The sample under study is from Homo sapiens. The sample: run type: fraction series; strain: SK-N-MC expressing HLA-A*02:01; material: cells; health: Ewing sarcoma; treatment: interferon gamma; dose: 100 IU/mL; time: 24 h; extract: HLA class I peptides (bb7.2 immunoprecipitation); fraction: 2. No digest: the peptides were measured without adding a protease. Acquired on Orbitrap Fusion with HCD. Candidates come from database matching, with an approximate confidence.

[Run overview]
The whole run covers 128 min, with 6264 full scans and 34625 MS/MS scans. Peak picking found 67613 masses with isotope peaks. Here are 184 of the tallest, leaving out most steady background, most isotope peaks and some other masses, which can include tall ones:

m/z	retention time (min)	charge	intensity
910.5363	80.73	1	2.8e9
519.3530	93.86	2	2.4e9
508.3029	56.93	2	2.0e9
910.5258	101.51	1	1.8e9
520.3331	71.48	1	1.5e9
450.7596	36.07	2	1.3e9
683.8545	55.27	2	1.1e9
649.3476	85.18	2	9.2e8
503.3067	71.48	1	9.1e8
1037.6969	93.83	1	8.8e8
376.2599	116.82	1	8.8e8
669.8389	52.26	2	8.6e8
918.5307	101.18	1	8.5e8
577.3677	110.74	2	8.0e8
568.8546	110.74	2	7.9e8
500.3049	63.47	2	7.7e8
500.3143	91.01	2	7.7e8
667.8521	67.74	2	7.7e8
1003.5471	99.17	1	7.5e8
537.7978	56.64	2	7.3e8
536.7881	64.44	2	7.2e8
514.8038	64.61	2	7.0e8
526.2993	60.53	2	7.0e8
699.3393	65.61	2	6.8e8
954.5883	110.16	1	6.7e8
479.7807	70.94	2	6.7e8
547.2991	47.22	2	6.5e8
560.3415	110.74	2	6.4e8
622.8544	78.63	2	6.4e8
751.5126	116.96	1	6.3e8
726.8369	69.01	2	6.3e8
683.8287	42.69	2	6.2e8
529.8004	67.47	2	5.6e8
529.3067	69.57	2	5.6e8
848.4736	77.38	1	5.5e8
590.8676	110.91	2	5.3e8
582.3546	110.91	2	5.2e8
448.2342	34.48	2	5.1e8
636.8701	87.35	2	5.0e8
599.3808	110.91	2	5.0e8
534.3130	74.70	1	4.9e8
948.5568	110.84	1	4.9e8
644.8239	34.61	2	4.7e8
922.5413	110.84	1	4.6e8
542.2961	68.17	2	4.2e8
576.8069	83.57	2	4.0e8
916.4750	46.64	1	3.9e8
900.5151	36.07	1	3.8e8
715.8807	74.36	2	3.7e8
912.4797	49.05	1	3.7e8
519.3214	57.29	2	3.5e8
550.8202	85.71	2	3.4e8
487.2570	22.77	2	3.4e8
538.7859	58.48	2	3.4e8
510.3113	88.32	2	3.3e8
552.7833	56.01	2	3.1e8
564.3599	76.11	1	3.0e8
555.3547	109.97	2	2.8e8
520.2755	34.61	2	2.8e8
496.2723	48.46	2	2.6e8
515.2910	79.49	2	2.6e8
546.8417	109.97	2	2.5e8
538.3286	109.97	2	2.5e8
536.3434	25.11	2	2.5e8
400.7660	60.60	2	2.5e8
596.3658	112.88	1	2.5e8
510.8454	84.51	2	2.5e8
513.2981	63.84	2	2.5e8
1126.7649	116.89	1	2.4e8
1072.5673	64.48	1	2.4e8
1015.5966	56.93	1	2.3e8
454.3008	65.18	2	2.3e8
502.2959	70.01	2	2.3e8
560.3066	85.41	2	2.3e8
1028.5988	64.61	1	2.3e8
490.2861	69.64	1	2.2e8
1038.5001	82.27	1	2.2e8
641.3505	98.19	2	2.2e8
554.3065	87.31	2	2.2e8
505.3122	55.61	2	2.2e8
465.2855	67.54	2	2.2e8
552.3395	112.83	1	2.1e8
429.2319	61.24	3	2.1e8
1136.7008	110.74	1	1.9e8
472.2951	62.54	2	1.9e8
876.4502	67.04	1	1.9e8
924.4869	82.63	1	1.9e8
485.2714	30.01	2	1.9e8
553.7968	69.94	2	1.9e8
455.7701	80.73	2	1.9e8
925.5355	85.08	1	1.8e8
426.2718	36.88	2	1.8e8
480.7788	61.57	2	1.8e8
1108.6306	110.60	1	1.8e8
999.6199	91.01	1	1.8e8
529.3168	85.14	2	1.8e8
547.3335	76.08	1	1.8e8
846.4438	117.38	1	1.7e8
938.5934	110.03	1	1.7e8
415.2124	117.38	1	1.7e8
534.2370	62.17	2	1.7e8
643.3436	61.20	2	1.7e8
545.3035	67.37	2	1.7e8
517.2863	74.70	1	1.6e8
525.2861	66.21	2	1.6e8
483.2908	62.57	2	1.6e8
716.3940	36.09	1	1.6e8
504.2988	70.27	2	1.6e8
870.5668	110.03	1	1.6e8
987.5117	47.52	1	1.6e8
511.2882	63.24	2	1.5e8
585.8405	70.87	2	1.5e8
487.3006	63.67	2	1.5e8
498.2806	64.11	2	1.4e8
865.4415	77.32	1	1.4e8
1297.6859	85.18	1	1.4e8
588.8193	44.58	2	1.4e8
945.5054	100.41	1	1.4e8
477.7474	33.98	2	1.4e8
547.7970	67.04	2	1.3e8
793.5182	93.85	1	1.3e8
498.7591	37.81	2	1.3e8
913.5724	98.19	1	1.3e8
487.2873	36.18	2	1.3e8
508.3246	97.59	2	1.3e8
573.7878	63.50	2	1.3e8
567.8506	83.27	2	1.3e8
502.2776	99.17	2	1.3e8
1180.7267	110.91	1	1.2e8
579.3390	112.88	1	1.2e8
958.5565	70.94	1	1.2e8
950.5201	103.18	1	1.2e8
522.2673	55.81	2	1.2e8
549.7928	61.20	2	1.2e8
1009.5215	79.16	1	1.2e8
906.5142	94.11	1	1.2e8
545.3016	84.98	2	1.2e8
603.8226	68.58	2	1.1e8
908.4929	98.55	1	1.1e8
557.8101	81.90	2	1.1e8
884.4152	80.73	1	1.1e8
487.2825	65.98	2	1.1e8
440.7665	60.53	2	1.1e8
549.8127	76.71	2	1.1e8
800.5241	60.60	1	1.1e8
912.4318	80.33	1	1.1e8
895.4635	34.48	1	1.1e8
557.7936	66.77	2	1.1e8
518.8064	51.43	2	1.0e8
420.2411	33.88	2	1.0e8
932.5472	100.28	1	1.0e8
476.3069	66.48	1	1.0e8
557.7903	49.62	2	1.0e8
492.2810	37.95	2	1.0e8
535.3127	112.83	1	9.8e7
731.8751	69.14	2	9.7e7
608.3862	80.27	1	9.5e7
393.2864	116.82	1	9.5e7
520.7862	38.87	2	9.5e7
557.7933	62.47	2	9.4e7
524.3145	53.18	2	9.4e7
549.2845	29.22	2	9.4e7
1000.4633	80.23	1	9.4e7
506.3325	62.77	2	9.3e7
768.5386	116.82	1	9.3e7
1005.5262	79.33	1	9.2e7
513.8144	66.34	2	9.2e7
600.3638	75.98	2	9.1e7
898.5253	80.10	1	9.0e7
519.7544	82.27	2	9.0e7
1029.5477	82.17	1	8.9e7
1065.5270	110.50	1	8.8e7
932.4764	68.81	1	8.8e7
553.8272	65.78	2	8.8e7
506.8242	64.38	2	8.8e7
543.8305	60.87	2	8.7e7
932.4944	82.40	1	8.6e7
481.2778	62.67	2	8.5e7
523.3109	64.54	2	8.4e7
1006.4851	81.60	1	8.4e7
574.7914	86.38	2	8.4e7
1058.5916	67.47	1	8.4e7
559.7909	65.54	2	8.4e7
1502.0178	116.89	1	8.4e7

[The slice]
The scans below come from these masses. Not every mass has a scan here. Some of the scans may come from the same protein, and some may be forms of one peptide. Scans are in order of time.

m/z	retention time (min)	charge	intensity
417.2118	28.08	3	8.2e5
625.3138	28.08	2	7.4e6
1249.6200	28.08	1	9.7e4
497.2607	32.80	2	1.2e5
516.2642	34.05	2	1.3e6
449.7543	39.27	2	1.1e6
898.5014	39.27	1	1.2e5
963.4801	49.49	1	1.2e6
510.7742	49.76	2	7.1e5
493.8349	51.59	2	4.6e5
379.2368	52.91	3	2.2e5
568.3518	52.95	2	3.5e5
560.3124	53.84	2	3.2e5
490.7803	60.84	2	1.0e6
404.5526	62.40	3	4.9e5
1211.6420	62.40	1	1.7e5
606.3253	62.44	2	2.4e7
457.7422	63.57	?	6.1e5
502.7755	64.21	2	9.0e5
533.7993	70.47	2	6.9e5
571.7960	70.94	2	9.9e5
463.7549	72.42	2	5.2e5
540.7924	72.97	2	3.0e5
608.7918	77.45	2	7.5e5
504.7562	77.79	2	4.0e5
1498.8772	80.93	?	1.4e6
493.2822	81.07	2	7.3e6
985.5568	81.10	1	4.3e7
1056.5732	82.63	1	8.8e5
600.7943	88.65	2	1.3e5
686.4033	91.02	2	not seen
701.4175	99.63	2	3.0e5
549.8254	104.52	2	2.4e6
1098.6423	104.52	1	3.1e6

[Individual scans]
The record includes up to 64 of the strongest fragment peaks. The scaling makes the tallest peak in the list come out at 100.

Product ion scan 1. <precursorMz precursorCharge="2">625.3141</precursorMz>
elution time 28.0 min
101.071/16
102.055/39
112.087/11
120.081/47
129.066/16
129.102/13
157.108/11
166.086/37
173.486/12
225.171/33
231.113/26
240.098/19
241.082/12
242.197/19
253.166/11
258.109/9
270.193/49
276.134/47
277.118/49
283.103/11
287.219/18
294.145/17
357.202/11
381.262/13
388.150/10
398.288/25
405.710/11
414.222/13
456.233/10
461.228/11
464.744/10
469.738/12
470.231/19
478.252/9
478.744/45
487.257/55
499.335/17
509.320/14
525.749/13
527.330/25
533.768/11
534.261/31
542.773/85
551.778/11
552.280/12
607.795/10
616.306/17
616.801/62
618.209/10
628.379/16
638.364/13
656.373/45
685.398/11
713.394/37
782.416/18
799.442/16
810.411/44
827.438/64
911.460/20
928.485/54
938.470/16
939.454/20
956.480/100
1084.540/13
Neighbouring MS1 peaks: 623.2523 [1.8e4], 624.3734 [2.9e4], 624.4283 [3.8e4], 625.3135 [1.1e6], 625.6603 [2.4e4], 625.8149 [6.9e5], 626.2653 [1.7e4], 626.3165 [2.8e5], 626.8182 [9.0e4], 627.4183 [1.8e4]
Proposed sequence: RLKEEGNEQF (prob. 99%)
Source protein: Tetratricopeptide repeat protein 1 (TTC1, Q99614)
Assignments: 101.071 [immonium Q], 102.055 [immonium E], 112.087 [immonium R-NH3], 120.081 [immonium F], 166.086 [y1], 240.098 [int EQ-H2O], 242.197 [a2], 253.166 [b2-NH3], 258.109 [int EQ], 270.193 [b2], 276.134 [y2-H2O], 277.118 [y2-NH3], 294.145 [y2], 357.202 [b6 2+], 381.262 [b3-NH3], 398.288 [b3], 405.710 [b7-NH3 2+], 414.222 [b7 2+], 469.738 [b8-H2O 2+], 470.231 [b8-NH3 2+], 478.744 [b8 2+], 499.335 [a4], 509.320 [b4-H2O], 527.330 [b4], 533.768 [b9-H2O 2+], 534.261 [b9-NH3 2+], 542.773 [b9 2+], 616.306 [parent-H2O 2+], 616.801 [parent-NH3 2+], 628.379 [a5], 638.364 [b5-H2O], 656.373 [b5], 685.398 [a6], 713.394 [b6], 799.442 [a7], 810.411 [b7-NH3], 827.438 [b7], 928.485 [a8], 938.470 [b8-H2O], 939.454 [b8-NH3], 956.480 [b8], 1084.540 [b9]

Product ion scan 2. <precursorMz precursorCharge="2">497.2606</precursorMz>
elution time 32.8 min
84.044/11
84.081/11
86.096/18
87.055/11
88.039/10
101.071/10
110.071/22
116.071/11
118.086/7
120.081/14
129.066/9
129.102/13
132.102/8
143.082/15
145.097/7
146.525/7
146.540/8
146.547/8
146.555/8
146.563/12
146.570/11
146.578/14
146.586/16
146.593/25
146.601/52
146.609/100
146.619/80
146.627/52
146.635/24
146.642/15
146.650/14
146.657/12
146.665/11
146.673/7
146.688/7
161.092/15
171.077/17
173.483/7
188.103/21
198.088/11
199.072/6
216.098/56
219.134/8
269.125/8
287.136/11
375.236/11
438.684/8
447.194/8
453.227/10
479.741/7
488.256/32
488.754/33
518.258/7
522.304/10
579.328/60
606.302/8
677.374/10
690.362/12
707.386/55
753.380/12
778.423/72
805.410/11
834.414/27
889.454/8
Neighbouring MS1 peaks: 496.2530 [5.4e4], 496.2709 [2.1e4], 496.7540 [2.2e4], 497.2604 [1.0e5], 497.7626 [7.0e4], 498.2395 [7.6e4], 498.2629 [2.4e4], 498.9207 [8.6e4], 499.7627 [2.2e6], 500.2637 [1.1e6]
Proposed sequence: NTAQGFRTV (prob. 99%)
Source protein: 2'-5'-oligoadenylate synthase 1 (OAS1, P00973)
Assignments: 84.044 [immonium Q-NH3], 87.055 [a1], 101.071 [immonium Q], 118.086 [y1], 120.081 [immonium F], 188.103 [a2], 198.088 [b2-H2O], 199.072 [b2-NH3], 216.098 [b2], 219.134 [y2], 269.125 [b3-H2O], 287.136 [b3], 375.236 [y3], 488.256 [parent-H2O 2+], 488.754 [parent-H2O 2+ isotope], 522.304 [y4], 579.328 [y5], 690.362 [y6-NH3], 707.386 [y6], 778.423 [y7]

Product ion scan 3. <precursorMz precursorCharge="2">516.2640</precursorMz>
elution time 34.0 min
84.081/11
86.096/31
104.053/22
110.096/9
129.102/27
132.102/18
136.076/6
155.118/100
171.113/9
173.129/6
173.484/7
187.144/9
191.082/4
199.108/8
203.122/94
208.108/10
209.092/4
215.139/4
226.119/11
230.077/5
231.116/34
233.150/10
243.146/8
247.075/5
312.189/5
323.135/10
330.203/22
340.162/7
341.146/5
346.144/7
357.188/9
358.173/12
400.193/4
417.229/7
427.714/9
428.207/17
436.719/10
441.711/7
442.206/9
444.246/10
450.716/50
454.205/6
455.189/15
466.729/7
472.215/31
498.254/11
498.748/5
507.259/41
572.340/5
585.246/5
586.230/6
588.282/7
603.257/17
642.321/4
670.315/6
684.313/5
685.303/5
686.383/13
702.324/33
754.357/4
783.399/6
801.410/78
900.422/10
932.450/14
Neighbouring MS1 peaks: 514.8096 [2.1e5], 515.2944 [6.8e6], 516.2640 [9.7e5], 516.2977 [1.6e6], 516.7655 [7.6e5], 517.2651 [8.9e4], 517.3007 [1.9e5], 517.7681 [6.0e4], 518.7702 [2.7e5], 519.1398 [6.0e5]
Proposed sequence: VMDNKNPTI (prob. 99%)
Source protein: Cytoskeleton-associated protein 5 (CKAP5, Q14008)
Assignments: 84.081 [immonium K-NH3], 86.096 [immonium L/I], 104.053 [immonium M], 132.102 [y1], 171.113 [int PT-CO], 199.108 [int PT], 203.122 [a2], 215.139 [y2-H2O], 230.077 [int DN], 231.116 [b2], 233.150 [y2], 243.146 [int NK], 247.075 [int MD], 312.189 [y3-H2O], 330.203 [y3], 346.144 [b3], 357.188 [int NKN], 358.173 [int DNK], 400.193 [b7 2+], 441.711 [b8-H2O 2+], 442.206 [b8-NH3 2+], 444.246 [y4], 450.716 [b8 2+], 466.729 [y8 2+], 472.215 [int DNKN], 507.259 [parent-H2O 2+], 572.340 [y5], 588.282 [b5], 684.313 [b6-H2O], 685.303 [b6-NH3], 686.383 [y6], 702.324 [b6], 783.399 [y7-H2O], 801.410 [y7], 900.422 [b8], 932.450 [y8]

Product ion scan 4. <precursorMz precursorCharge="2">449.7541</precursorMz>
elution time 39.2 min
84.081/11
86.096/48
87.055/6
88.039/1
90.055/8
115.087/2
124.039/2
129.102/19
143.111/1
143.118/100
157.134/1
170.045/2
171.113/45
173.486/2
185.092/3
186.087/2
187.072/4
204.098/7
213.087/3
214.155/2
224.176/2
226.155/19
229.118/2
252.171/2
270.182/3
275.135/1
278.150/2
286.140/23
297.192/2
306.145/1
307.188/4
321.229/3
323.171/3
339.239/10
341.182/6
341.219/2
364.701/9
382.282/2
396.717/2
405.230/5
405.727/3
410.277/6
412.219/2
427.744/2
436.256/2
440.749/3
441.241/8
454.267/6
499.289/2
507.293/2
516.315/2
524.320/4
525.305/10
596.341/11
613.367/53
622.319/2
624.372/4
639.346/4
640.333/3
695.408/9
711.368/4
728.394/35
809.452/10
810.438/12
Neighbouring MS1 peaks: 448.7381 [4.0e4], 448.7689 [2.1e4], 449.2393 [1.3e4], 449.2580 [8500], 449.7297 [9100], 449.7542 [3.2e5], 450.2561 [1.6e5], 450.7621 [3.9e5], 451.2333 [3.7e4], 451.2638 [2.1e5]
Proposed sequence: GLDPKIANA (prob. 99%)
Source protein: Fumarate hydratase, mitochondrial (FH, P07954)
Assignments: 84.081 [immonium K-NH3], 86.096 [immonium L/I], 87.055 [immonium N], 88.039 [immonium D], 90.055 [y1], 143.118 [a2], 171.113 [b2], 185.092 [int DP-CO], 186.087 [y2-H2O], 187.072 [y2-NH3], 204.098 [y2], 213.087 [int DP], 226.155 [int PK], 229.118 [int LD], 275.135 [y3], 286.140 [b3], 307.188 [y6 2+], 339.239 [int PKI], 341.182 [int DPK], 364.701 [y7 2+], 396.717 [b8-NH3 2+], 405.230 [b8 2+], 410.277 [int PKIA], 440.749 [parent-H2O 2+], 441.241 [parent-NH3 2+], 454.267 [int LDPK], 499.289 [y5-NH3], 516.315 [y5], 524.320 [int PKIAN], 596.341 [y6-NH3], 613.367 [y6], 624.372 [b6], 695.408 [b7], 711.368 [y7-NH3], 728.394 [y7], 809.452 [b8]

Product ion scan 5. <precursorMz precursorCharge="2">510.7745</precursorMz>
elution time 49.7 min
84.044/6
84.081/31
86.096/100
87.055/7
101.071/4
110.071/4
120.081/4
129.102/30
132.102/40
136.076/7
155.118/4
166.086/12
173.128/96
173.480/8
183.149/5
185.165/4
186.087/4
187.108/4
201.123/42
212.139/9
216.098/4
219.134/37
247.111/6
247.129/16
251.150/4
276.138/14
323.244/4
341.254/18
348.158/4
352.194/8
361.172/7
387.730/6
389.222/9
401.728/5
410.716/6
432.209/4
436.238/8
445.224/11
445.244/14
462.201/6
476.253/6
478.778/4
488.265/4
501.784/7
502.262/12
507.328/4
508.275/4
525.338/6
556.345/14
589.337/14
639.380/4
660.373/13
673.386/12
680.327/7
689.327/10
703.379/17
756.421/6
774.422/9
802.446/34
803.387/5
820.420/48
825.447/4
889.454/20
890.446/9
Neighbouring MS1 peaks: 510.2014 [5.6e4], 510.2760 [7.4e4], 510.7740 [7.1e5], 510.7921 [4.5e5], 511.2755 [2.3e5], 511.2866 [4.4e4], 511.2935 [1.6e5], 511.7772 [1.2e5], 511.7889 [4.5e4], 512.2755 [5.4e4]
Proposed sequence: SLM(ox)KIANDI (prob. 99%)
Source protein: Fumarate hydratase, mitochondrial (FH, P07954)
Assignments: 84.081 [immonium K-NH3], 86.096 [immonium L/I], 87.055 [immonium N], 132.102 [y1], 173.128 [a2], 186.087 [int AN], 201.123 [b2], 247.129 [y2], 276.138 [int M(ox)K], 348.158 [b3], 361.172 [y3], 389.222 [int LM(ox)K], 410.716 [y7 2+], 432.209 [y4], 445.224 [b8 2+], 476.253 [b4], 478.778 [parent-CH4SO 2+], 502.262 [parent-NH3 2+], 525.338 [b5-CH4SO], 589.337 [b5], 660.373 [b6], 673.386 [y6], 756.421 [y7-CH4SO], 774.422 [b7], 820.420 [y7], 825.447 [b8-CH4SO]

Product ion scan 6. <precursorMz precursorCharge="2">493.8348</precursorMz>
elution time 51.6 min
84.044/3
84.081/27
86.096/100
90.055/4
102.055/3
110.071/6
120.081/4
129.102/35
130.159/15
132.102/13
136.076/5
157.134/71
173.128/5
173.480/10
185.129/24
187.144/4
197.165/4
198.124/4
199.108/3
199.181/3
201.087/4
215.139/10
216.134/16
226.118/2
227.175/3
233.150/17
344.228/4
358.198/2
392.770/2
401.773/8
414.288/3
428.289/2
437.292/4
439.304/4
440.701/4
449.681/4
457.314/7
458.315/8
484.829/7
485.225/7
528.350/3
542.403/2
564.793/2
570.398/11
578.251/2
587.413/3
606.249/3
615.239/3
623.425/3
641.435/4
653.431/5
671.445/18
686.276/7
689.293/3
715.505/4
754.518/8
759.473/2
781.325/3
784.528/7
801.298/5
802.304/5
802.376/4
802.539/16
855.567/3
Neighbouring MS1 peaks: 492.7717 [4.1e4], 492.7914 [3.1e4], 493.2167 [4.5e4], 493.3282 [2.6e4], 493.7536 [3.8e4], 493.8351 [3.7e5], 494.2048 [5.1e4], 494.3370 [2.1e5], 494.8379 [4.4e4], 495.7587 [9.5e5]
Proposed sequence: ALSKKILTL (prob. 99%)
Source protein: Rabenosyn-5 (RBSN, Q9H1K0)
Assignments: 84.081 [immonium K-NH3], 86.096 [immonium L/I], 132.102 [y1], 157.134 [a2], 185.129 [b2], 198.124 [int SK-H2O], 199.181 [int IL-CO], 215.139 [y2-H2O], 216.134 [int SK], 227.175 [int IL], 233.150 [y2], 344.228 [int SKK], 392.770 [y7-H2O 2+], 401.773 [y7 2+], 428.289 [b8 2+], 457.314 [int LSKK], 458.315 [y8 2+], 484.829 [parent-H2O 2+], 528.350 [b5], 587.413 [y5], 623.425 [b6-H2O], 641.435 [b6], 715.505 [y6], 754.518 [b7], 784.528 [y7-H2O], 802.539 [y7], 855.567 [b8]

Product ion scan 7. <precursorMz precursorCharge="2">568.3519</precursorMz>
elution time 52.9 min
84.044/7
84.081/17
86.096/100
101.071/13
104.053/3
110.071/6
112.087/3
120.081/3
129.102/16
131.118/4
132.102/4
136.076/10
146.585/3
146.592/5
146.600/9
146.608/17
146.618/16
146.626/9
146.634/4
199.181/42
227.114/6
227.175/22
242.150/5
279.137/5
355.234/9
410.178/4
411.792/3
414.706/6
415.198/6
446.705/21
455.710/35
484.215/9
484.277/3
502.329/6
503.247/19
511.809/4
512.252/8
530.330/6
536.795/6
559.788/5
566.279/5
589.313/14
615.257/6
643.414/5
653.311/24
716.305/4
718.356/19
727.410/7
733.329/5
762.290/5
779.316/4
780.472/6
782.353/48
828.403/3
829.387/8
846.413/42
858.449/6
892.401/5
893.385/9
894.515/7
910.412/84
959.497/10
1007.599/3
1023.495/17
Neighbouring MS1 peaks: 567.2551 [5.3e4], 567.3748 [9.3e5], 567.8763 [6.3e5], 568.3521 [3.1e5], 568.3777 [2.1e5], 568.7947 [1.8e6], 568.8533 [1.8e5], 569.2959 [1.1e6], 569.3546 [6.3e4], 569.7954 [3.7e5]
Proposed sequence: KLNHLLERL (prob. 99%)
Source protein: GPI-anchor transamidase component GPAA1 (GPAA1, O43292)
Assignments: 84.044 [immonium E-H2O], 84.081 [immonium K-NH3], 86.096 [immonium L/I], 110.071 [immonium H], 112.087 [immonium R-NH3], 132.102 [y1], 530.330 [y4], 643.414 [y5], 780.472 [y6], 894.515 [y7], 1007.599 [y8]
Probably mixed in: ILQESRMM(ox)I (2+), giving 227.175 [b2], 279.137 [y2], 355.234 [b3], 410.178 [y3], 484.277 [b4], 566.279 [y4], 653.311 [y5], 727.410 [b6], 782.353 [y6], 858.449 [b7], 910.412 [y7], 1023.495 [y8]

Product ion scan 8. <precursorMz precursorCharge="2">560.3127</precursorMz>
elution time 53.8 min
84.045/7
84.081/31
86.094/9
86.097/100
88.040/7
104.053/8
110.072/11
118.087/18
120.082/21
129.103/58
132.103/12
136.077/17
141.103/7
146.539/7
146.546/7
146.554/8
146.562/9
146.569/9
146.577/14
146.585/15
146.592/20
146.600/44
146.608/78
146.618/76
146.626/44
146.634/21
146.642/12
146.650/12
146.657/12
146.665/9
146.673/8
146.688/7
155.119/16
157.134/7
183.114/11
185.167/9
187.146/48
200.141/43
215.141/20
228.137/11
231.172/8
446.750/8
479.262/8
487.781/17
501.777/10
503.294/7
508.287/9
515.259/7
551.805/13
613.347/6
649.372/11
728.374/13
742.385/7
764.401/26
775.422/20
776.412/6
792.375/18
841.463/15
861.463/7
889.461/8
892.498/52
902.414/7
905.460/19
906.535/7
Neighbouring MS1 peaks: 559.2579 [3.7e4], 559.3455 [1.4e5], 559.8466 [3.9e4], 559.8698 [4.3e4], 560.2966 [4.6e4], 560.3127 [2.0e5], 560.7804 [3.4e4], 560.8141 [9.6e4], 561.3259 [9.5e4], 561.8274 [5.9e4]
Proposed sequence: NLKDRDFLV (prob. 99%)
Source protein: TBC1 domain family member 9 (TBC1D9, Q6ZT07) (or a close relative)
Assignments: 84.081 [immonium K-NH3], 86.097 [immonium L/I], 88.040 [immonium D], 118.087 [y1], 120.082 [immonium F], 200.141 [a2], 228.137 [b2], 231.172 [y2], 446.750 [y7 2+], 501.777 [b8 2+], 503.294 [y8 2+], 515.259 [int KDRD], 551.805 [parent-NH3 2+], 649.372 [y5], 742.385 [b6], 764.401 [y6], 861.463 [a7], 889.461 [b7], 892.498 [y7]

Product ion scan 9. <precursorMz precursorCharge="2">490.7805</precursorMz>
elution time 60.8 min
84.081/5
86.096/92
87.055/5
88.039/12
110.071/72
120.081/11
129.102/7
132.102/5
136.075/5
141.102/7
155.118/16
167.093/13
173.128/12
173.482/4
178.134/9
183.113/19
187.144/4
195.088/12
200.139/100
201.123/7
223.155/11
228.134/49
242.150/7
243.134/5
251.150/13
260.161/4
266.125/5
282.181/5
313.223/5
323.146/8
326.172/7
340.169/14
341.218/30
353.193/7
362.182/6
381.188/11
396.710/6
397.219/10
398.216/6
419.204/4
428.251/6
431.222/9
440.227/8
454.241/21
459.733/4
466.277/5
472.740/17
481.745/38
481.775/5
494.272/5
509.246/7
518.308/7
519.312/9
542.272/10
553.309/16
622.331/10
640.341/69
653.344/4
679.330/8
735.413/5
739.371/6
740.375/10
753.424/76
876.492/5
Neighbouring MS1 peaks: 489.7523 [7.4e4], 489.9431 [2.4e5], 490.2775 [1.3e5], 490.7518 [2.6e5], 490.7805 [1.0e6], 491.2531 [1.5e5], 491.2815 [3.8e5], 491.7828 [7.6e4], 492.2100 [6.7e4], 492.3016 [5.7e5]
Proposed sequence: NLLSVGHQL (prob. 99%)
Source protein: Zinc finger protein 284 (ZNF284, Q2VY69)
Assignments: 86.096 [immonium L/I], 87.055 [a1], 110.071 [immonium H], 132.102 [y1], 167.093 [int GH-CO], 173.128 [int LS-CO], 183.113 [int LS-H2O], 195.088 [int GH], 200.139 [a2], 201.123 [int LS], 228.134 [b2], 242.150 [y2-H2O], 243.134 [y2-NH3], 260.161 [y2], 266.125 [int HQ], 313.223 [a3], 323.146 [int GHQ], 341.218 [b3], 381.188 [int SVGH], 397.219 [y3], 428.251 [b4], 454.241 [y4], 481.775 [parent-H2O 2+], 553.309 [y5], 622.331 [y6-H2O], 640.341 [y6], 735.413 [y7-H2O], 753.424 [y7]

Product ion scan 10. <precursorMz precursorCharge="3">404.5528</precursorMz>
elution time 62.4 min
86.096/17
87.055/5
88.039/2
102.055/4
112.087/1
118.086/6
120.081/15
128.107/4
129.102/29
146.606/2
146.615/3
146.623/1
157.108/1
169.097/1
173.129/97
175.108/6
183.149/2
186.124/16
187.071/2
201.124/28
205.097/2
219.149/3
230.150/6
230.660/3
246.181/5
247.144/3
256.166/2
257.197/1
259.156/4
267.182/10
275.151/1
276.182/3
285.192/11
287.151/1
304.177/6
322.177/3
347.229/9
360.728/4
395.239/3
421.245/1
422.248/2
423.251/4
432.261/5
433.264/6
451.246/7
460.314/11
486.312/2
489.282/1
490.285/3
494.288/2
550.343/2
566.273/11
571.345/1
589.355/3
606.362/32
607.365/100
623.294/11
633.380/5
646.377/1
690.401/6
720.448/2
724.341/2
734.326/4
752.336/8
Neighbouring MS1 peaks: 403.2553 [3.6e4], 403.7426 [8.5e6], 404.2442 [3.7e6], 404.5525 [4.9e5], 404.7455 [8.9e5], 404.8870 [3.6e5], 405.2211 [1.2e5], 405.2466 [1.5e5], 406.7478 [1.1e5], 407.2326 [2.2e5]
Proposed sequence: RFFDGELTKV (prob. 99%)
Source protein: Glucosamine-6-phosphate deaminase 1 (GNPDA1, P46926)
Assignments: 86.096 [immonium L/I], 88.039 [immonium D], 102.055 [immonium E], 112.087 [immonium R-NH3], 118.086 [y1], 120.081 [immonium F], 230.660 [y4 2+], 246.181 [y2], 276.182 [a2], 287.151 [b2-NH3], 304.177 [b2], 347.229 [y3], 423.251 [a3], 451.246 [b3], 460.314 [y4], 566.273 [b4], 571.345 [y5-H2O], 589.355 [y5], 623.294 [b5], 646.377 [y6], 724.341 [a6], 734.326 [b6-H2O], 752.336 [b6]

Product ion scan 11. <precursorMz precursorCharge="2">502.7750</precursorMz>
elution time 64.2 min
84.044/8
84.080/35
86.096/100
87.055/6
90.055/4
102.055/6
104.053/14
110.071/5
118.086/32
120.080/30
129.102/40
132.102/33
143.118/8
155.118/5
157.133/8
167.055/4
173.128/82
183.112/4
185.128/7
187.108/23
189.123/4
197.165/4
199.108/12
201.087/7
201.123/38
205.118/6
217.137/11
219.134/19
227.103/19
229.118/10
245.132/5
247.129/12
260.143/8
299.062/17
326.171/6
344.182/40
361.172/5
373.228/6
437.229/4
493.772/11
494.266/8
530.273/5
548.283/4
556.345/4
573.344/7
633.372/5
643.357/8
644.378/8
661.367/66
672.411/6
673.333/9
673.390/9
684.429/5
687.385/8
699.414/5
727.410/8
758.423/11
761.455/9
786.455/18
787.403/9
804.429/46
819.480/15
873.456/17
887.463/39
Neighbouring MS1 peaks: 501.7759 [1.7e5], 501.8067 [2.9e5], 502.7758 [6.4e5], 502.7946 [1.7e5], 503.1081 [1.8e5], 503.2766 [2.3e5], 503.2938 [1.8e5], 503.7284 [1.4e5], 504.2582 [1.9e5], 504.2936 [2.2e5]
Relative to scan 5, this peptide measures about 16.00 Da lighter. Recurring here: scan 5's b2, y1, y2, y3 and y6. Shifted by that mass, divided by the ion's charge: scan 5's b5 to 573.344, b6 to 644.378, b7 to 758.423, b8 2+ to 437.229, y7 to 804.429.
Proposed sequence: SLMKIANDI (prob. 99%)
Source protein: Fumarate hydratase, mitochondrial (FH, P07954)
Assignments: 84.080 [immonium K-NH3], 86.096 [immonium L/I], 87.055 [immonium N], 104.053 [immonium M], 132.102 [y1], 157.133 [int IA-CO], 173.128 [a2], 183.112 [b2-H2O], 185.128 [int IA], 201.123 [b2], 217.137 [int LM-CO], 229.118 [y2-H2O], 245.132 [int LM], 247.129 [y2], 260.143 [int MK], 361.172 [y3], 373.228 [int LMK], 437.229 [b8 2+], 493.772 [parent-H2O 2+], 494.266 [parent-NH3 2+], 573.344 [b5], 644.378 [b6], 673.390 [y6], 758.423 [b7], 787.403 [y7-NH3], 804.429 [y7], 873.456 [b8]

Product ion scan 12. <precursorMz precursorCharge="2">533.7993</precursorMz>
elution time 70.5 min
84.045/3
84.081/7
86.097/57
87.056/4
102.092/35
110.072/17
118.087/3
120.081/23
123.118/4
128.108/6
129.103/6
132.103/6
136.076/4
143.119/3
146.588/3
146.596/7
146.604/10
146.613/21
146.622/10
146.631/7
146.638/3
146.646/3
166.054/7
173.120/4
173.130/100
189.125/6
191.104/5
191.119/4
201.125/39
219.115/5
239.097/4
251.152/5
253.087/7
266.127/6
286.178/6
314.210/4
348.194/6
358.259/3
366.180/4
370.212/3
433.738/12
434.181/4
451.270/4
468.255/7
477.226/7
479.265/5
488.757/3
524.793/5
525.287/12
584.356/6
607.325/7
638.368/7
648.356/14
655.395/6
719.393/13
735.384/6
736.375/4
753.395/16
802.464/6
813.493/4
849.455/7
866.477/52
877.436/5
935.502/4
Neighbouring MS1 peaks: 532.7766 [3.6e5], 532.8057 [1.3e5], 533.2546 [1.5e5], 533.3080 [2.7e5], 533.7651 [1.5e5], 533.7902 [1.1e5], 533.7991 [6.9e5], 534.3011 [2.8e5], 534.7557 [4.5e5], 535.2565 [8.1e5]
Proposed sequence: SILDLHQQL (prob. 98%)
Source protein: Zinc finger protein 284 (ZNF284, Q2VY69)
Assignments: 84.045 [immonium Q-NH3], 86.097 [immonium L/I], 110.072 [immonium H], 132.103 [y1], 173.130 [a2], 201.125 [b2], 251.152 [int LH], 266.127 [int HQ], 314.210 [b3], 366.180 [int DLH], 370.212 [y3-H2O], 433.738 [y7 2+], 468.255 [b8 2+], 479.265 [int LDLH], 524.793 [parent-H2O 2+], 525.287 [y4], 638.368 [y5], 735.384 [y6-H2O], 736.375 [y6-NH3], 753.395 [y6], 849.455 [y7-NH3], 866.477 [y7], 935.502 [b8]

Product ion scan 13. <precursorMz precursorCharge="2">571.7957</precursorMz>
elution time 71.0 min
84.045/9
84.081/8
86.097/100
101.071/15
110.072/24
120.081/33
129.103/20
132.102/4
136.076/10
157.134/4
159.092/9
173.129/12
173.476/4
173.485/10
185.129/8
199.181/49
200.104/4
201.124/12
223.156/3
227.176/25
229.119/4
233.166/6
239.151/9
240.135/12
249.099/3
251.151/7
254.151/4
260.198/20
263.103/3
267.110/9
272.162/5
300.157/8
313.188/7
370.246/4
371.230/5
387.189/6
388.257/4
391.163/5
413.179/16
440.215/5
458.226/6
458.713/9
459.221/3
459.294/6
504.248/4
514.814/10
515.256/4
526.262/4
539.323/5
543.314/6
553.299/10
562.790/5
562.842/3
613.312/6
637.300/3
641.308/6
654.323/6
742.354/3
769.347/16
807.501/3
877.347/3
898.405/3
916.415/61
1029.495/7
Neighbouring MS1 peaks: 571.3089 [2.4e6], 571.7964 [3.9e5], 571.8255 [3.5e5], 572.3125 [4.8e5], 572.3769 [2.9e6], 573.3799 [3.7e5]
Proposed sequence: LLFDQLHEGA (prob. 99%)
Source protein: Protein-L-isoaspartate(D-aspartate) O-methyltransferase (PCMT1, P22061)
Assignments: 84.045 [immonium E-H2O], 86.097 [immonium L/I], 101.071 [immonium Q], 110.072 [immonium H], 120.081 [immonium F], 199.181 [a2], 223.156 [int LH-CO], 227.176 [b2], 249.099 [int HE-H2O], 251.151 [int LH], 263.103 [int FD], 267.110 [int HE], 391.163 [int FDQ], 413.179 [y4], 458.713 [y8 2+], 504.248 [int LFDQ], 515.256 [y9 2+], 526.262 [y5], 562.790 [parent-H2O 2+], 637.300 [y6-NH3], 654.323 [y6], 769.347 [y7], 898.405 [y8-H2O], 916.415 [y8], 1029.495 [y9]

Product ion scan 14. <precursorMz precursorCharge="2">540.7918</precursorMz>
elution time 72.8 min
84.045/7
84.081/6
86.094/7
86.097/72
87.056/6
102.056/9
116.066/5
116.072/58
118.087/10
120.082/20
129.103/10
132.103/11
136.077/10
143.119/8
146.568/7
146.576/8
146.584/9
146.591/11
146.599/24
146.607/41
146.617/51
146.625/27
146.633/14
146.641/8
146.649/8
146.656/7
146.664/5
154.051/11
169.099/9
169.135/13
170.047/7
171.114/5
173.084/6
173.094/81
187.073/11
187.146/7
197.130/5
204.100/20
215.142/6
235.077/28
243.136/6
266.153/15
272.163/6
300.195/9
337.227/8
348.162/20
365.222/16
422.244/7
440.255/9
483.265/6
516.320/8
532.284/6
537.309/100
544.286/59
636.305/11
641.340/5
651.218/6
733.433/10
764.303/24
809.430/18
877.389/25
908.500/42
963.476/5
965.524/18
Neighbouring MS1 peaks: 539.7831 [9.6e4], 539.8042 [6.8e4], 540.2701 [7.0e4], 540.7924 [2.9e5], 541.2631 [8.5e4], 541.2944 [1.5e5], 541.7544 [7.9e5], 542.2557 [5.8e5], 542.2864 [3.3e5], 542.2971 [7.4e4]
Proposed sequence: SM(ox)LPVPPAVGP (prob. 99%)
Source protein: E3 ubiquitin-protein ligase RNF38 (RNF38, Q9H0F5)
Assignments: 86.097 [immonium L/I], 116.072 [y1], 143.119 [int AV-CO], 169.099 [int PA], 169.135 [int PV-CO], 171.114 [int AV], 173.094 [y2], 197.130 [int PV], 235.077 [b2], 266.153 [int PPA], 272.163 [y3], 348.162 [b3], 365.222 [int VPPA], 422.244 [int PPAVG], 440.255 [y5], 532.284 [parent-NH3 2+], 537.309 [y6], 544.286 [b5], 641.340 [b6], 733.433 [y8], 809.430 [b8], 908.500 [b9], 965.524 [b10]

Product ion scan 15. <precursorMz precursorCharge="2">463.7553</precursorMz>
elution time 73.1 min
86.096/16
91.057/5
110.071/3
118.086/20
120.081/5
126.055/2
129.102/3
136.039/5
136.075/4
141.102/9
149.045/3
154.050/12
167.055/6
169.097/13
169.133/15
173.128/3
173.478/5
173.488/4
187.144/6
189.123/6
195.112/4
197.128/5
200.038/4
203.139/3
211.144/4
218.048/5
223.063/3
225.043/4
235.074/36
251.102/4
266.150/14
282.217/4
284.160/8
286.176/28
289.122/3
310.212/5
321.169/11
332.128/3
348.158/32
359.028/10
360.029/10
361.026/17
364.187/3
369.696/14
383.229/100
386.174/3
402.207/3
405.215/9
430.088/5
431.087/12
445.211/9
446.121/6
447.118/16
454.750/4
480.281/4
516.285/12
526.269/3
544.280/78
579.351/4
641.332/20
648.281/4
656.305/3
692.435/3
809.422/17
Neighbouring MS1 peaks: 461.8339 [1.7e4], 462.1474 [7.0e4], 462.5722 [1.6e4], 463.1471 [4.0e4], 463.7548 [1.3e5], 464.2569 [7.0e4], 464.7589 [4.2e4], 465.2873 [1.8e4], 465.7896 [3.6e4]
Against scan 14, this peptide measures about 154.07 Da lighter. Shared peaks include scan 14's b2, b3, b5, b6 and b8. Shifted by that mass: that scan's y3 to 118.086 (y1 here), y5 to 286.176 (y3 here), y6 to 383.229 (y4 here), y8 to 579.351 (y6 here).
Proposed sequence: SM(ox)LPVPPAV (prob. 99%)
Source protein: E3 ubiquitin-protein ligase RNF38 (RNF38, Q9H0F5)
Assignments: 86.096 [immonium L/I], 118.086 [y1], 141.102 [int PA-CO], 169.097 [int PA], 169.133 [int PV-CO], 189.123 [y2], 195.112 [int PP], 197.128 [int PV], 211.144 [int LP], 235.074 [b2], 266.150 [int PPA], 284.160 [b3-CH4SO], 286.176 [y3], 310.212 [int LPV], 348.158 [b3], 383.229 [y4], 445.211 [b4], 454.750 [parent-H2O 2+], 480.281 [b5-CH4SO], 516.285 [a5], 526.269 [b5-H2O], 544.280 [b5], 579.351 [y6], 641.332 [b6], 692.435 [y7], 809.422 [b8]

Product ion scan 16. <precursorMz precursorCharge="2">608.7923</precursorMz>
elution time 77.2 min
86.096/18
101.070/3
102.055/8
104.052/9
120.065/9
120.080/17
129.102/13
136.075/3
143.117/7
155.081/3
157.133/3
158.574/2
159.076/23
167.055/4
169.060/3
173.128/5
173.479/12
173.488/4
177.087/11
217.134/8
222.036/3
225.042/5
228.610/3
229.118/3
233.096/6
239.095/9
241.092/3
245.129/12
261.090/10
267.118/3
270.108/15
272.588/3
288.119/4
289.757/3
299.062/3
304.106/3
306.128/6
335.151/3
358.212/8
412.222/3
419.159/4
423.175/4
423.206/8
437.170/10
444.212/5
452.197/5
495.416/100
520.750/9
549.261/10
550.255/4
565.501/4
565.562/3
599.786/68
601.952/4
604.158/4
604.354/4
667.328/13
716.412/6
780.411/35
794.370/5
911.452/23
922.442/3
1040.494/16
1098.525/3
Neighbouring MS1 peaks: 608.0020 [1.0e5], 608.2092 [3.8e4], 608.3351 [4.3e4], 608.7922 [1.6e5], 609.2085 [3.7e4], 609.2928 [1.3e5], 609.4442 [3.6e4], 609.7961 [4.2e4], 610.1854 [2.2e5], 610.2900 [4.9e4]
Proposed sequence: KM(ox)FPFIMEGT (prob. 99%)
Source protein: Cytoskeleton-associated protein 5 (CKAP5, Q14008)
Assignments: 86.096 [immonium L/I], 102.055 [y1-H2O], 104.052 [immonium M], 120.065 [y1], 120.080 [immonium F], 159.076 [y2-H2O], 177.087 [y2], 217.134 [int FP-CO], 233.096 [int ME-CO], 245.129 [int FP], 261.090 [int ME], 288.119 [y3-H2O], 306.128 [y3], 358.212 [int PFI], 419.159 [y4-H2O], 423.206 [b3], 437.170 [y4], 520.750 [b8 2+], 549.261 [b9 2+], 550.255 [y5], 599.786 [parent-H2O 2+], 667.328 [b5], 716.412 [b6-CH4SO], 780.411 [b6], 794.370 [y7], 911.452 [b7], 1040.494 [b8]

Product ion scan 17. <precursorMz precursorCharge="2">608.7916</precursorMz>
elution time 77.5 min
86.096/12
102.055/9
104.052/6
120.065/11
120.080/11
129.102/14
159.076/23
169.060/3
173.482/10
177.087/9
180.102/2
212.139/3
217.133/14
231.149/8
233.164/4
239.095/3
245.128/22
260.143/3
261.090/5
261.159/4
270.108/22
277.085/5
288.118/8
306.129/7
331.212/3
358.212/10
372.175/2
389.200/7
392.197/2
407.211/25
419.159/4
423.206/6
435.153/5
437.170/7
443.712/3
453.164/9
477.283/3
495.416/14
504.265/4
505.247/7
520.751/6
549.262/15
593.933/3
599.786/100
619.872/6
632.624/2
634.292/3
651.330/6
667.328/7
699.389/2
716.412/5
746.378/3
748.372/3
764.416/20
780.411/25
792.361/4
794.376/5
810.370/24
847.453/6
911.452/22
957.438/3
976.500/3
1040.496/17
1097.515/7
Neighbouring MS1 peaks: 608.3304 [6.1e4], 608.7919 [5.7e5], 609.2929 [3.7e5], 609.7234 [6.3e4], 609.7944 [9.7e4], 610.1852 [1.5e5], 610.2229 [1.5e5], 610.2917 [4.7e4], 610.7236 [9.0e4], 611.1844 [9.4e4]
The same precursor as scan 16 and at about the same time. A modification may sit on another residue here, which would move the fragments between the two sites. Shared peaks include scan 16's b7, b8, b8 2+, b9 2+, y1, y2 and y3.
Proposed sequence: KMFPFIM(ox)EGT (prob. 99%)
Source protein: Cytoskeleton-associated protein 5 (CKAP5, Q14008)
Assignments: 86.096 [immonium L/I], 102.055 [y1-H2O], 104.052 [immonium M], 120.065 [y1], 120.080 [immonium F], 159.076 [y2-H2O], 177.087 [y2], 217.133 [int FP-CO], 233.164 [int FI-CO], 245.128 [int FP], 260.143 [b2], 261.159 [int FI], 277.085 [int M(ox)E], 288.118 [y3-H2O], 306.129 [y3], 358.212 [int PFI], 389.200 [b3-H2O], 392.197 [int FPF], 407.211 [b3], 435.153 [y4-H2O], 453.164 [y4], 504.265 [b4], 505.247 [int PFIM(ox)], 520.751 [b8 2+], 549.262 [b9 2+], 599.786 [parent-H2O 2+], 634.292 [int PFIM(ox)E], 651.330 [b5], 764.416 [b6], 792.361 [y7-H2O], 810.370 [y7], 847.453 [b7-CH4SO], 911.452 [b7], 957.438 [y8], 976.500 [b8-CH4SO], 1040.496 [b8], 1097.515 [b9]

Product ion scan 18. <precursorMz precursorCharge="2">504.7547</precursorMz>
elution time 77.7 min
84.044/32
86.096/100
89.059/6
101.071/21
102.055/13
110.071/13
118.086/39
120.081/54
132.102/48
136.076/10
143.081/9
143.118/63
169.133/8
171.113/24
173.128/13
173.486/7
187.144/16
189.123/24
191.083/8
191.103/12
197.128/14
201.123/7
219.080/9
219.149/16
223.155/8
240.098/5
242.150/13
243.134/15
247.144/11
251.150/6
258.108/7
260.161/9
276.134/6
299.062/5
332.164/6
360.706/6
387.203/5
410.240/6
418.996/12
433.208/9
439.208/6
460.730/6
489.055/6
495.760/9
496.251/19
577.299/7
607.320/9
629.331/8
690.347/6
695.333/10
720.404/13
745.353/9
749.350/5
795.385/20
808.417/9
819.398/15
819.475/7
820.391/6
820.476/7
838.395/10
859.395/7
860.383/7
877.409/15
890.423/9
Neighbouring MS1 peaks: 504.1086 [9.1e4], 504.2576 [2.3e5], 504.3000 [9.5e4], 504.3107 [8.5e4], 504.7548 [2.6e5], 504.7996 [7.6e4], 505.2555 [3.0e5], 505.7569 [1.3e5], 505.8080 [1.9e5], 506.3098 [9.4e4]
Proposed sequence: GLSTENFQI (prob. 90%)
Source protein: Tetratricopeptide repeat protein 1 (TTC1, Q99614)
Assignments: 84.044 [immonium E-H2O], 86.096 [immonium L/I], 101.071 [immonium Q], 102.055 [immonium E], 120.081 [immonium F], 132.102 [y1], 143.118 [a2], 171.113 [b2], 242.150 [y2-H2O], 243.134 [y2-NH3], 260.161 [y2], 749.350 [b7], 820.391 [y7-H2O], 838.395 [y7], 859.395 [b8-H2O], 860.383 [b8-NH3], 877.409 [b8]

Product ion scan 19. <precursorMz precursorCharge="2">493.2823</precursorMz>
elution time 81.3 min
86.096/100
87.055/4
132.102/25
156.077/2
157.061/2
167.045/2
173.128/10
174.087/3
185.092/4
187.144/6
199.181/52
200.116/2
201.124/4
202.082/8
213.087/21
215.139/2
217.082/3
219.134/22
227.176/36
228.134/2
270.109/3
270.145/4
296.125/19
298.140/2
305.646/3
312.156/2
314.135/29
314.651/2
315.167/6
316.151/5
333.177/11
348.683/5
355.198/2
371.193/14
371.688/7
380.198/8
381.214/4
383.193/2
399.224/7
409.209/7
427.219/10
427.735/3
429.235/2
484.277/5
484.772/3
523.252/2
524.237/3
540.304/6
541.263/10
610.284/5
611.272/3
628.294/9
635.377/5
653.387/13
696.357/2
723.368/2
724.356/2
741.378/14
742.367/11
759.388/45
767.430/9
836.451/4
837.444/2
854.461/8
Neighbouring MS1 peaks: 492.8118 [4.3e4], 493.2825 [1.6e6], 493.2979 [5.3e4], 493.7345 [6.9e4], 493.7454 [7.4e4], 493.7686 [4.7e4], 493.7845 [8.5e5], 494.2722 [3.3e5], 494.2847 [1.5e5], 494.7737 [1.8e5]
Proposed sequence: LLPDTINSI (prob. 99%)
Source protein: Cytoskeleton-associated protein 5 (CKAP5, Q14008)
Assignments: 86.096 [immonium L/I], 87.055 [immonium N], 132.102 [y1], 174.087 [int NS-CO], 185.092 [int PD-CO], 187.144 [int TI-CO], 199.181 [a2], 201.124 [y2-H2O], 202.082 [int NS], 213.087 [int PD], 215.139 [int TI], 217.082 [int DT], 219.134 [y2], 227.176 [b2], 228.134 [int IN], 296.125 [int PDT-H2O], 314.135 [int PDT], 315.167 [y3-H2O], 316.151 [y3-NH3], 333.177 [y3], 427.219 [int LPDT], 429.235 [y4-NH3], 484.277 [parent-H2O 2+], 484.772 [parent-NH3 2+], 540.304 [b5], 541.263 [int PDTIN], 628.294 [int PDTINS], 635.377 [b6-H2O], 653.387 [b6], 741.378 [y7-H2O], 742.367 [y7-NH3], 759.388 [y7], 767.430 [b7], 836.451 [b8-H2O], 837.444 [b8-NH3], 854.461 [b8]

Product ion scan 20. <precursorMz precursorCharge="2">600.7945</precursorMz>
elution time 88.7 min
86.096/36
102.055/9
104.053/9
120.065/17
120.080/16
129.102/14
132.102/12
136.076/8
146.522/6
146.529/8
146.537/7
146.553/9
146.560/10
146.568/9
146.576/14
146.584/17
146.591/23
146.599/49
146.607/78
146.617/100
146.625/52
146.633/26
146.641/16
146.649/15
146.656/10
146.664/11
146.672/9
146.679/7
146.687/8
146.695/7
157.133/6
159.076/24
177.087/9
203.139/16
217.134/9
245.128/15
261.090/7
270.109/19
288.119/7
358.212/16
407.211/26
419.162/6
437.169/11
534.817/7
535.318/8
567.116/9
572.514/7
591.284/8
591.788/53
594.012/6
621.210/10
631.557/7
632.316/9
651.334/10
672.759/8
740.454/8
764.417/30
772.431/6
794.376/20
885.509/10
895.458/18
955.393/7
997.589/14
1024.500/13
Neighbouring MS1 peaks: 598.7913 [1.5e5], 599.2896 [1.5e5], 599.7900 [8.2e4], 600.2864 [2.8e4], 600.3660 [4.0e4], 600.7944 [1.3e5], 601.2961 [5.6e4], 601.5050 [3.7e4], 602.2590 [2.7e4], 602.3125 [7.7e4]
Against scan 17, this peptide measures about 15.99 Da lighter. Shared peaks include scan 17's b3, b5, b6, y1 and y2. Moved by the same mass: scan 17's b7 to 895.458, b8 to 1024.500, y4 to 437.169, y7 to 794.376.
Proposed sequence: KMFPFIMEGT (prob. 99%)
Source protein: Cytoskeleton-associated protein 5 (CKAP5, Q14008)
Assignments: 86.096 [immonium L/I], 102.055 [y1-H2O], 104.053 [immonium M], 120.065 [y1], 120.080 [immonium F], 159.076 [y2-H2O], 177.087 [y2], 288.119 [y3-H2O], 358.212 [int PFI], 407.211 [b3], 419.162 [y4-H2O], 437.169 [y4], 591.788 [parent-H2O 2+], 651.334 [b5], 764.417 [b6], 794.376 [y7], 895.458 [b7], 1024.500 [b8]

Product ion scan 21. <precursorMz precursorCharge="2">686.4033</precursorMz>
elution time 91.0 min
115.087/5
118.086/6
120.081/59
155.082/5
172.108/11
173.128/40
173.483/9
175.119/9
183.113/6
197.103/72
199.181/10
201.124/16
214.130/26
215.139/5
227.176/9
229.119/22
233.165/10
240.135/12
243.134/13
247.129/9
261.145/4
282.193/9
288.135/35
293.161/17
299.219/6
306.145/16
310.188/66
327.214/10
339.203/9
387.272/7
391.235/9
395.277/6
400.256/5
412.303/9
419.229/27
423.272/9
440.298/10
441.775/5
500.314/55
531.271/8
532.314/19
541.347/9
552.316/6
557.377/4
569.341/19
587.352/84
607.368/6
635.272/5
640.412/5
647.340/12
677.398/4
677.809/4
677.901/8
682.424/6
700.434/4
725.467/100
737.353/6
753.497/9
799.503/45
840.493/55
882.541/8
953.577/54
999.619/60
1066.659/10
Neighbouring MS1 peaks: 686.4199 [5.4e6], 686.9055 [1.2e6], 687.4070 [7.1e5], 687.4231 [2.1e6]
Proposed sequence: no peptide assigned

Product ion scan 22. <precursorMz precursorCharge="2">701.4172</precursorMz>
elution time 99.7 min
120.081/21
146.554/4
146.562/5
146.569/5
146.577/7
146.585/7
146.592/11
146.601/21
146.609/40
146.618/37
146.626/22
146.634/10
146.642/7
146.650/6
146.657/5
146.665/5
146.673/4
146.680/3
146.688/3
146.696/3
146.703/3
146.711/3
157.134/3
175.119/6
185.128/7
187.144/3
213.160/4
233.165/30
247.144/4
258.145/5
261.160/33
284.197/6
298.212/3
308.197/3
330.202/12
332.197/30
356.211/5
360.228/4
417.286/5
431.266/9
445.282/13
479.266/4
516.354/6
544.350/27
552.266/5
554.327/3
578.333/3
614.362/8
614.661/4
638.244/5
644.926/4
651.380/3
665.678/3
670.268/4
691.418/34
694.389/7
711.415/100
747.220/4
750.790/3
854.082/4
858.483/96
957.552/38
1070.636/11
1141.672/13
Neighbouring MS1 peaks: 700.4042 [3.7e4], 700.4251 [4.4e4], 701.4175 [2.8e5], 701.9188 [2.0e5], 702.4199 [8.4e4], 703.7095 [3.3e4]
Proposed sequence: FLALVFPPLTQR (prob. 99%)
Source protein: GPI-anchor transamidase component GPAA1 (GPAA1, O43292)
Assignments: 120.081 [immonium F], 157.134 [int LA-CO], 175.119 [y1], 185.128 [int LA], 213.160 [int LV], 233.165 [a2], 247.144 [int VF], 261.160 [b2], 284.197 [int ALV], 298.212 [int LAL], 308.197 [int PPL], 332.197 [b3], 356.211 [y6 2+], 360.228 [int LVF], 417.286 [a4], 431.266 [int ALVF], 445.282 [b4], 516.354 [a5], 544.350 [b5], 614.362 [y5], 691.418 [b6], 694.389 [y6-NH3], 711.415 [y6], 858.483 [y7], 957.552 [y8], 1070.636 [y9], 1141.672 [y10]

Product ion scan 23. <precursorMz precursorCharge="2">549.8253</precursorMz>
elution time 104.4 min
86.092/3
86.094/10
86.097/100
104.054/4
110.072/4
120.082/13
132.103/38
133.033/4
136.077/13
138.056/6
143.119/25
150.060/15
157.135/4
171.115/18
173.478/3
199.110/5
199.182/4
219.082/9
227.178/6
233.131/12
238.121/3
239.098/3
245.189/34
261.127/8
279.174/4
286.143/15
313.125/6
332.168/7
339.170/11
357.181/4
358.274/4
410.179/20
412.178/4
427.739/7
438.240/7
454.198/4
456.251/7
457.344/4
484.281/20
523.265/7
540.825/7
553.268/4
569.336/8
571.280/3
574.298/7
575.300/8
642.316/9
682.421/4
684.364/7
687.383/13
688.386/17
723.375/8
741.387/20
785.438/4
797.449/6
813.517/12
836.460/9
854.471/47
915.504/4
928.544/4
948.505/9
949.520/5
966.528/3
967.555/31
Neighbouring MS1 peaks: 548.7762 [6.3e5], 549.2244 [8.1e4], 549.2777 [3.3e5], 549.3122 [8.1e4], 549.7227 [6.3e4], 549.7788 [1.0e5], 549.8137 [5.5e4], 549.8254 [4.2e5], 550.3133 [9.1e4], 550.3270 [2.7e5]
Proposed sequence: GLDPTGTVILL (prob. 99%)
Source protein: Superkiller complex protein 2 (SKIC2, Q15477)
Assignments: 86.097 [immonium L/I], 132.103 [y1], 143.119 [a2], 171.115 [b2], 199.110 [int PT], 227.178 [y2-H2O], 245.189 [y2], 286.143 [b3], 357.181 [int PTGT], 358.274 [y3], 456.251 [int PTGTV], 457.344 [y4], 540.825 [parent-H2O 2+], 569.336 [int PTGTVI], 642.316 [b7], 723.375 [b8-H2O], 741.387 [b8], 813.517 [y8], 836.460 [b9-H2O], 854.471 [b9], 928.544 [y9], 967.555 [b10]
Probably mixed in: AM(ox)LLEIPYM (2+), giving 150.060 [y1], 219.082 [b2], 313.125 [y2], 332.168 [b3], 410.179 [y3], 523.265 [y4], 574.298 [b5], 687.383 [b6]

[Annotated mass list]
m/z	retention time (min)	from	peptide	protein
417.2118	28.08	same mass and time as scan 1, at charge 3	RLKEEGNEQF	TTC1
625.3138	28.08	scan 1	RLKEEGNEQF	TTC1
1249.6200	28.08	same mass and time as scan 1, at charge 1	RLKEEGNEQF	TTC1
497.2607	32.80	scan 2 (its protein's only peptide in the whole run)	NTAQGFRTV	OAS1 (rests on one peptide)
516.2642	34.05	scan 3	VMDNKNPTI	CKAP5
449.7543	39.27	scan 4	GLDPKIANA	FH
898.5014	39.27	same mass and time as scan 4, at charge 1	GLDPKIANA	FH
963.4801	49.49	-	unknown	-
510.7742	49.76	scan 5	SLM(ox)KIANDI	FH
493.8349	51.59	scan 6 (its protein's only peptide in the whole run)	ALSKKILTL	RBSN (rests on one peptide)
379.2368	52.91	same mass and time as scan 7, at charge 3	KLNHLLERL	GPAA1
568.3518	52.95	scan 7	KLNHLLERL	GPAA1
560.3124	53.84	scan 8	NLKDRDFLV	TBC1D9 (or a close relative)
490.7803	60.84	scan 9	NLLSVGHQL	ZNF284
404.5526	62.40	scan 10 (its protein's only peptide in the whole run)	RFFDGELTKV	GNPDA1 (rests on one peptide)
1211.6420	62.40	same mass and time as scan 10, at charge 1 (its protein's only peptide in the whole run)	RFFDGELTKV	GNPDA1 (rests on one peptide)
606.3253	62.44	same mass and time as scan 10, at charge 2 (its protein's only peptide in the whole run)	RFFDGELTKV	GNPDA1 (rests on one peptide)
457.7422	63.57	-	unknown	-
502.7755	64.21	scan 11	SLMKIANDI	FH
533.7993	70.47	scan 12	SILDLHQQL	ZNF284
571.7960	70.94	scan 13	LLFDQLHEGA	PCMT1
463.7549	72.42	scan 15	SM(ox)LPVPPAV	RNF38
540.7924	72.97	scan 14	SM(ox)LPVPPAVGP	RNF38
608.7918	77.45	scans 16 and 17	KM(ox)FPFIMEGT	CKAP5
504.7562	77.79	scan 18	GLSTENFQI	TTC1
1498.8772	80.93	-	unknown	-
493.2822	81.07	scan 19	LLPDTINSI	CKAP5
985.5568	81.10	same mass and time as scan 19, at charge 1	LLPDTINSI	CKAP5
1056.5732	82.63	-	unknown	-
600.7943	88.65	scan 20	KMFPFIMEGT	CKAP5
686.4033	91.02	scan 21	unknown	-
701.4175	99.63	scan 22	FLALVFPPLTQR	GPAA1
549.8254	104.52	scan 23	GLDPTGTVILL	SKIC2
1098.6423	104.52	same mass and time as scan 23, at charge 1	GLDPTGTVILL	SKIC2

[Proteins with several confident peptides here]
- Scans 1 and 18: 2 peptides of Tetratricopeptide repeat protein 1 (TTC1, Q99614). These scans cover residues 118-127 and 263-271 of its 292 residues.
- Scans 3, 16, 17, 19 and 20: 3 peptides of Cytoskeleton-associated protein 5 (CKAP5, Q14008). These scans cover residues 404-412, 1324-1333 and 1719-1727 of its 2032 residues.
- Scans 4, 5 and 11: 2 peptides of Fumarate hydratase, mitochondrial (FH, P07954). These scans cover residues 111-119 and 334-342 of its 510 residues.
- Scans 7 and 22: 2 peptides of GPI-anchor transamidase component GPAA1 (GPAA1, O43292). These scans cover residues 36-47 and 345-353 of its 621 residues.
- Scans 9 and 12: 2 peptides of Zinc finger protein 284 (ZNF284, Q2VY69). These scans cover residues 43-51 and 160-168 of its 593 residues.
- Scans 14 and 15: 2 peptides of E3 ubiquitin-protein ligase RNF38 (RNF38, Q9H0F5). These scans cover residues 394-404 of its 515 residues.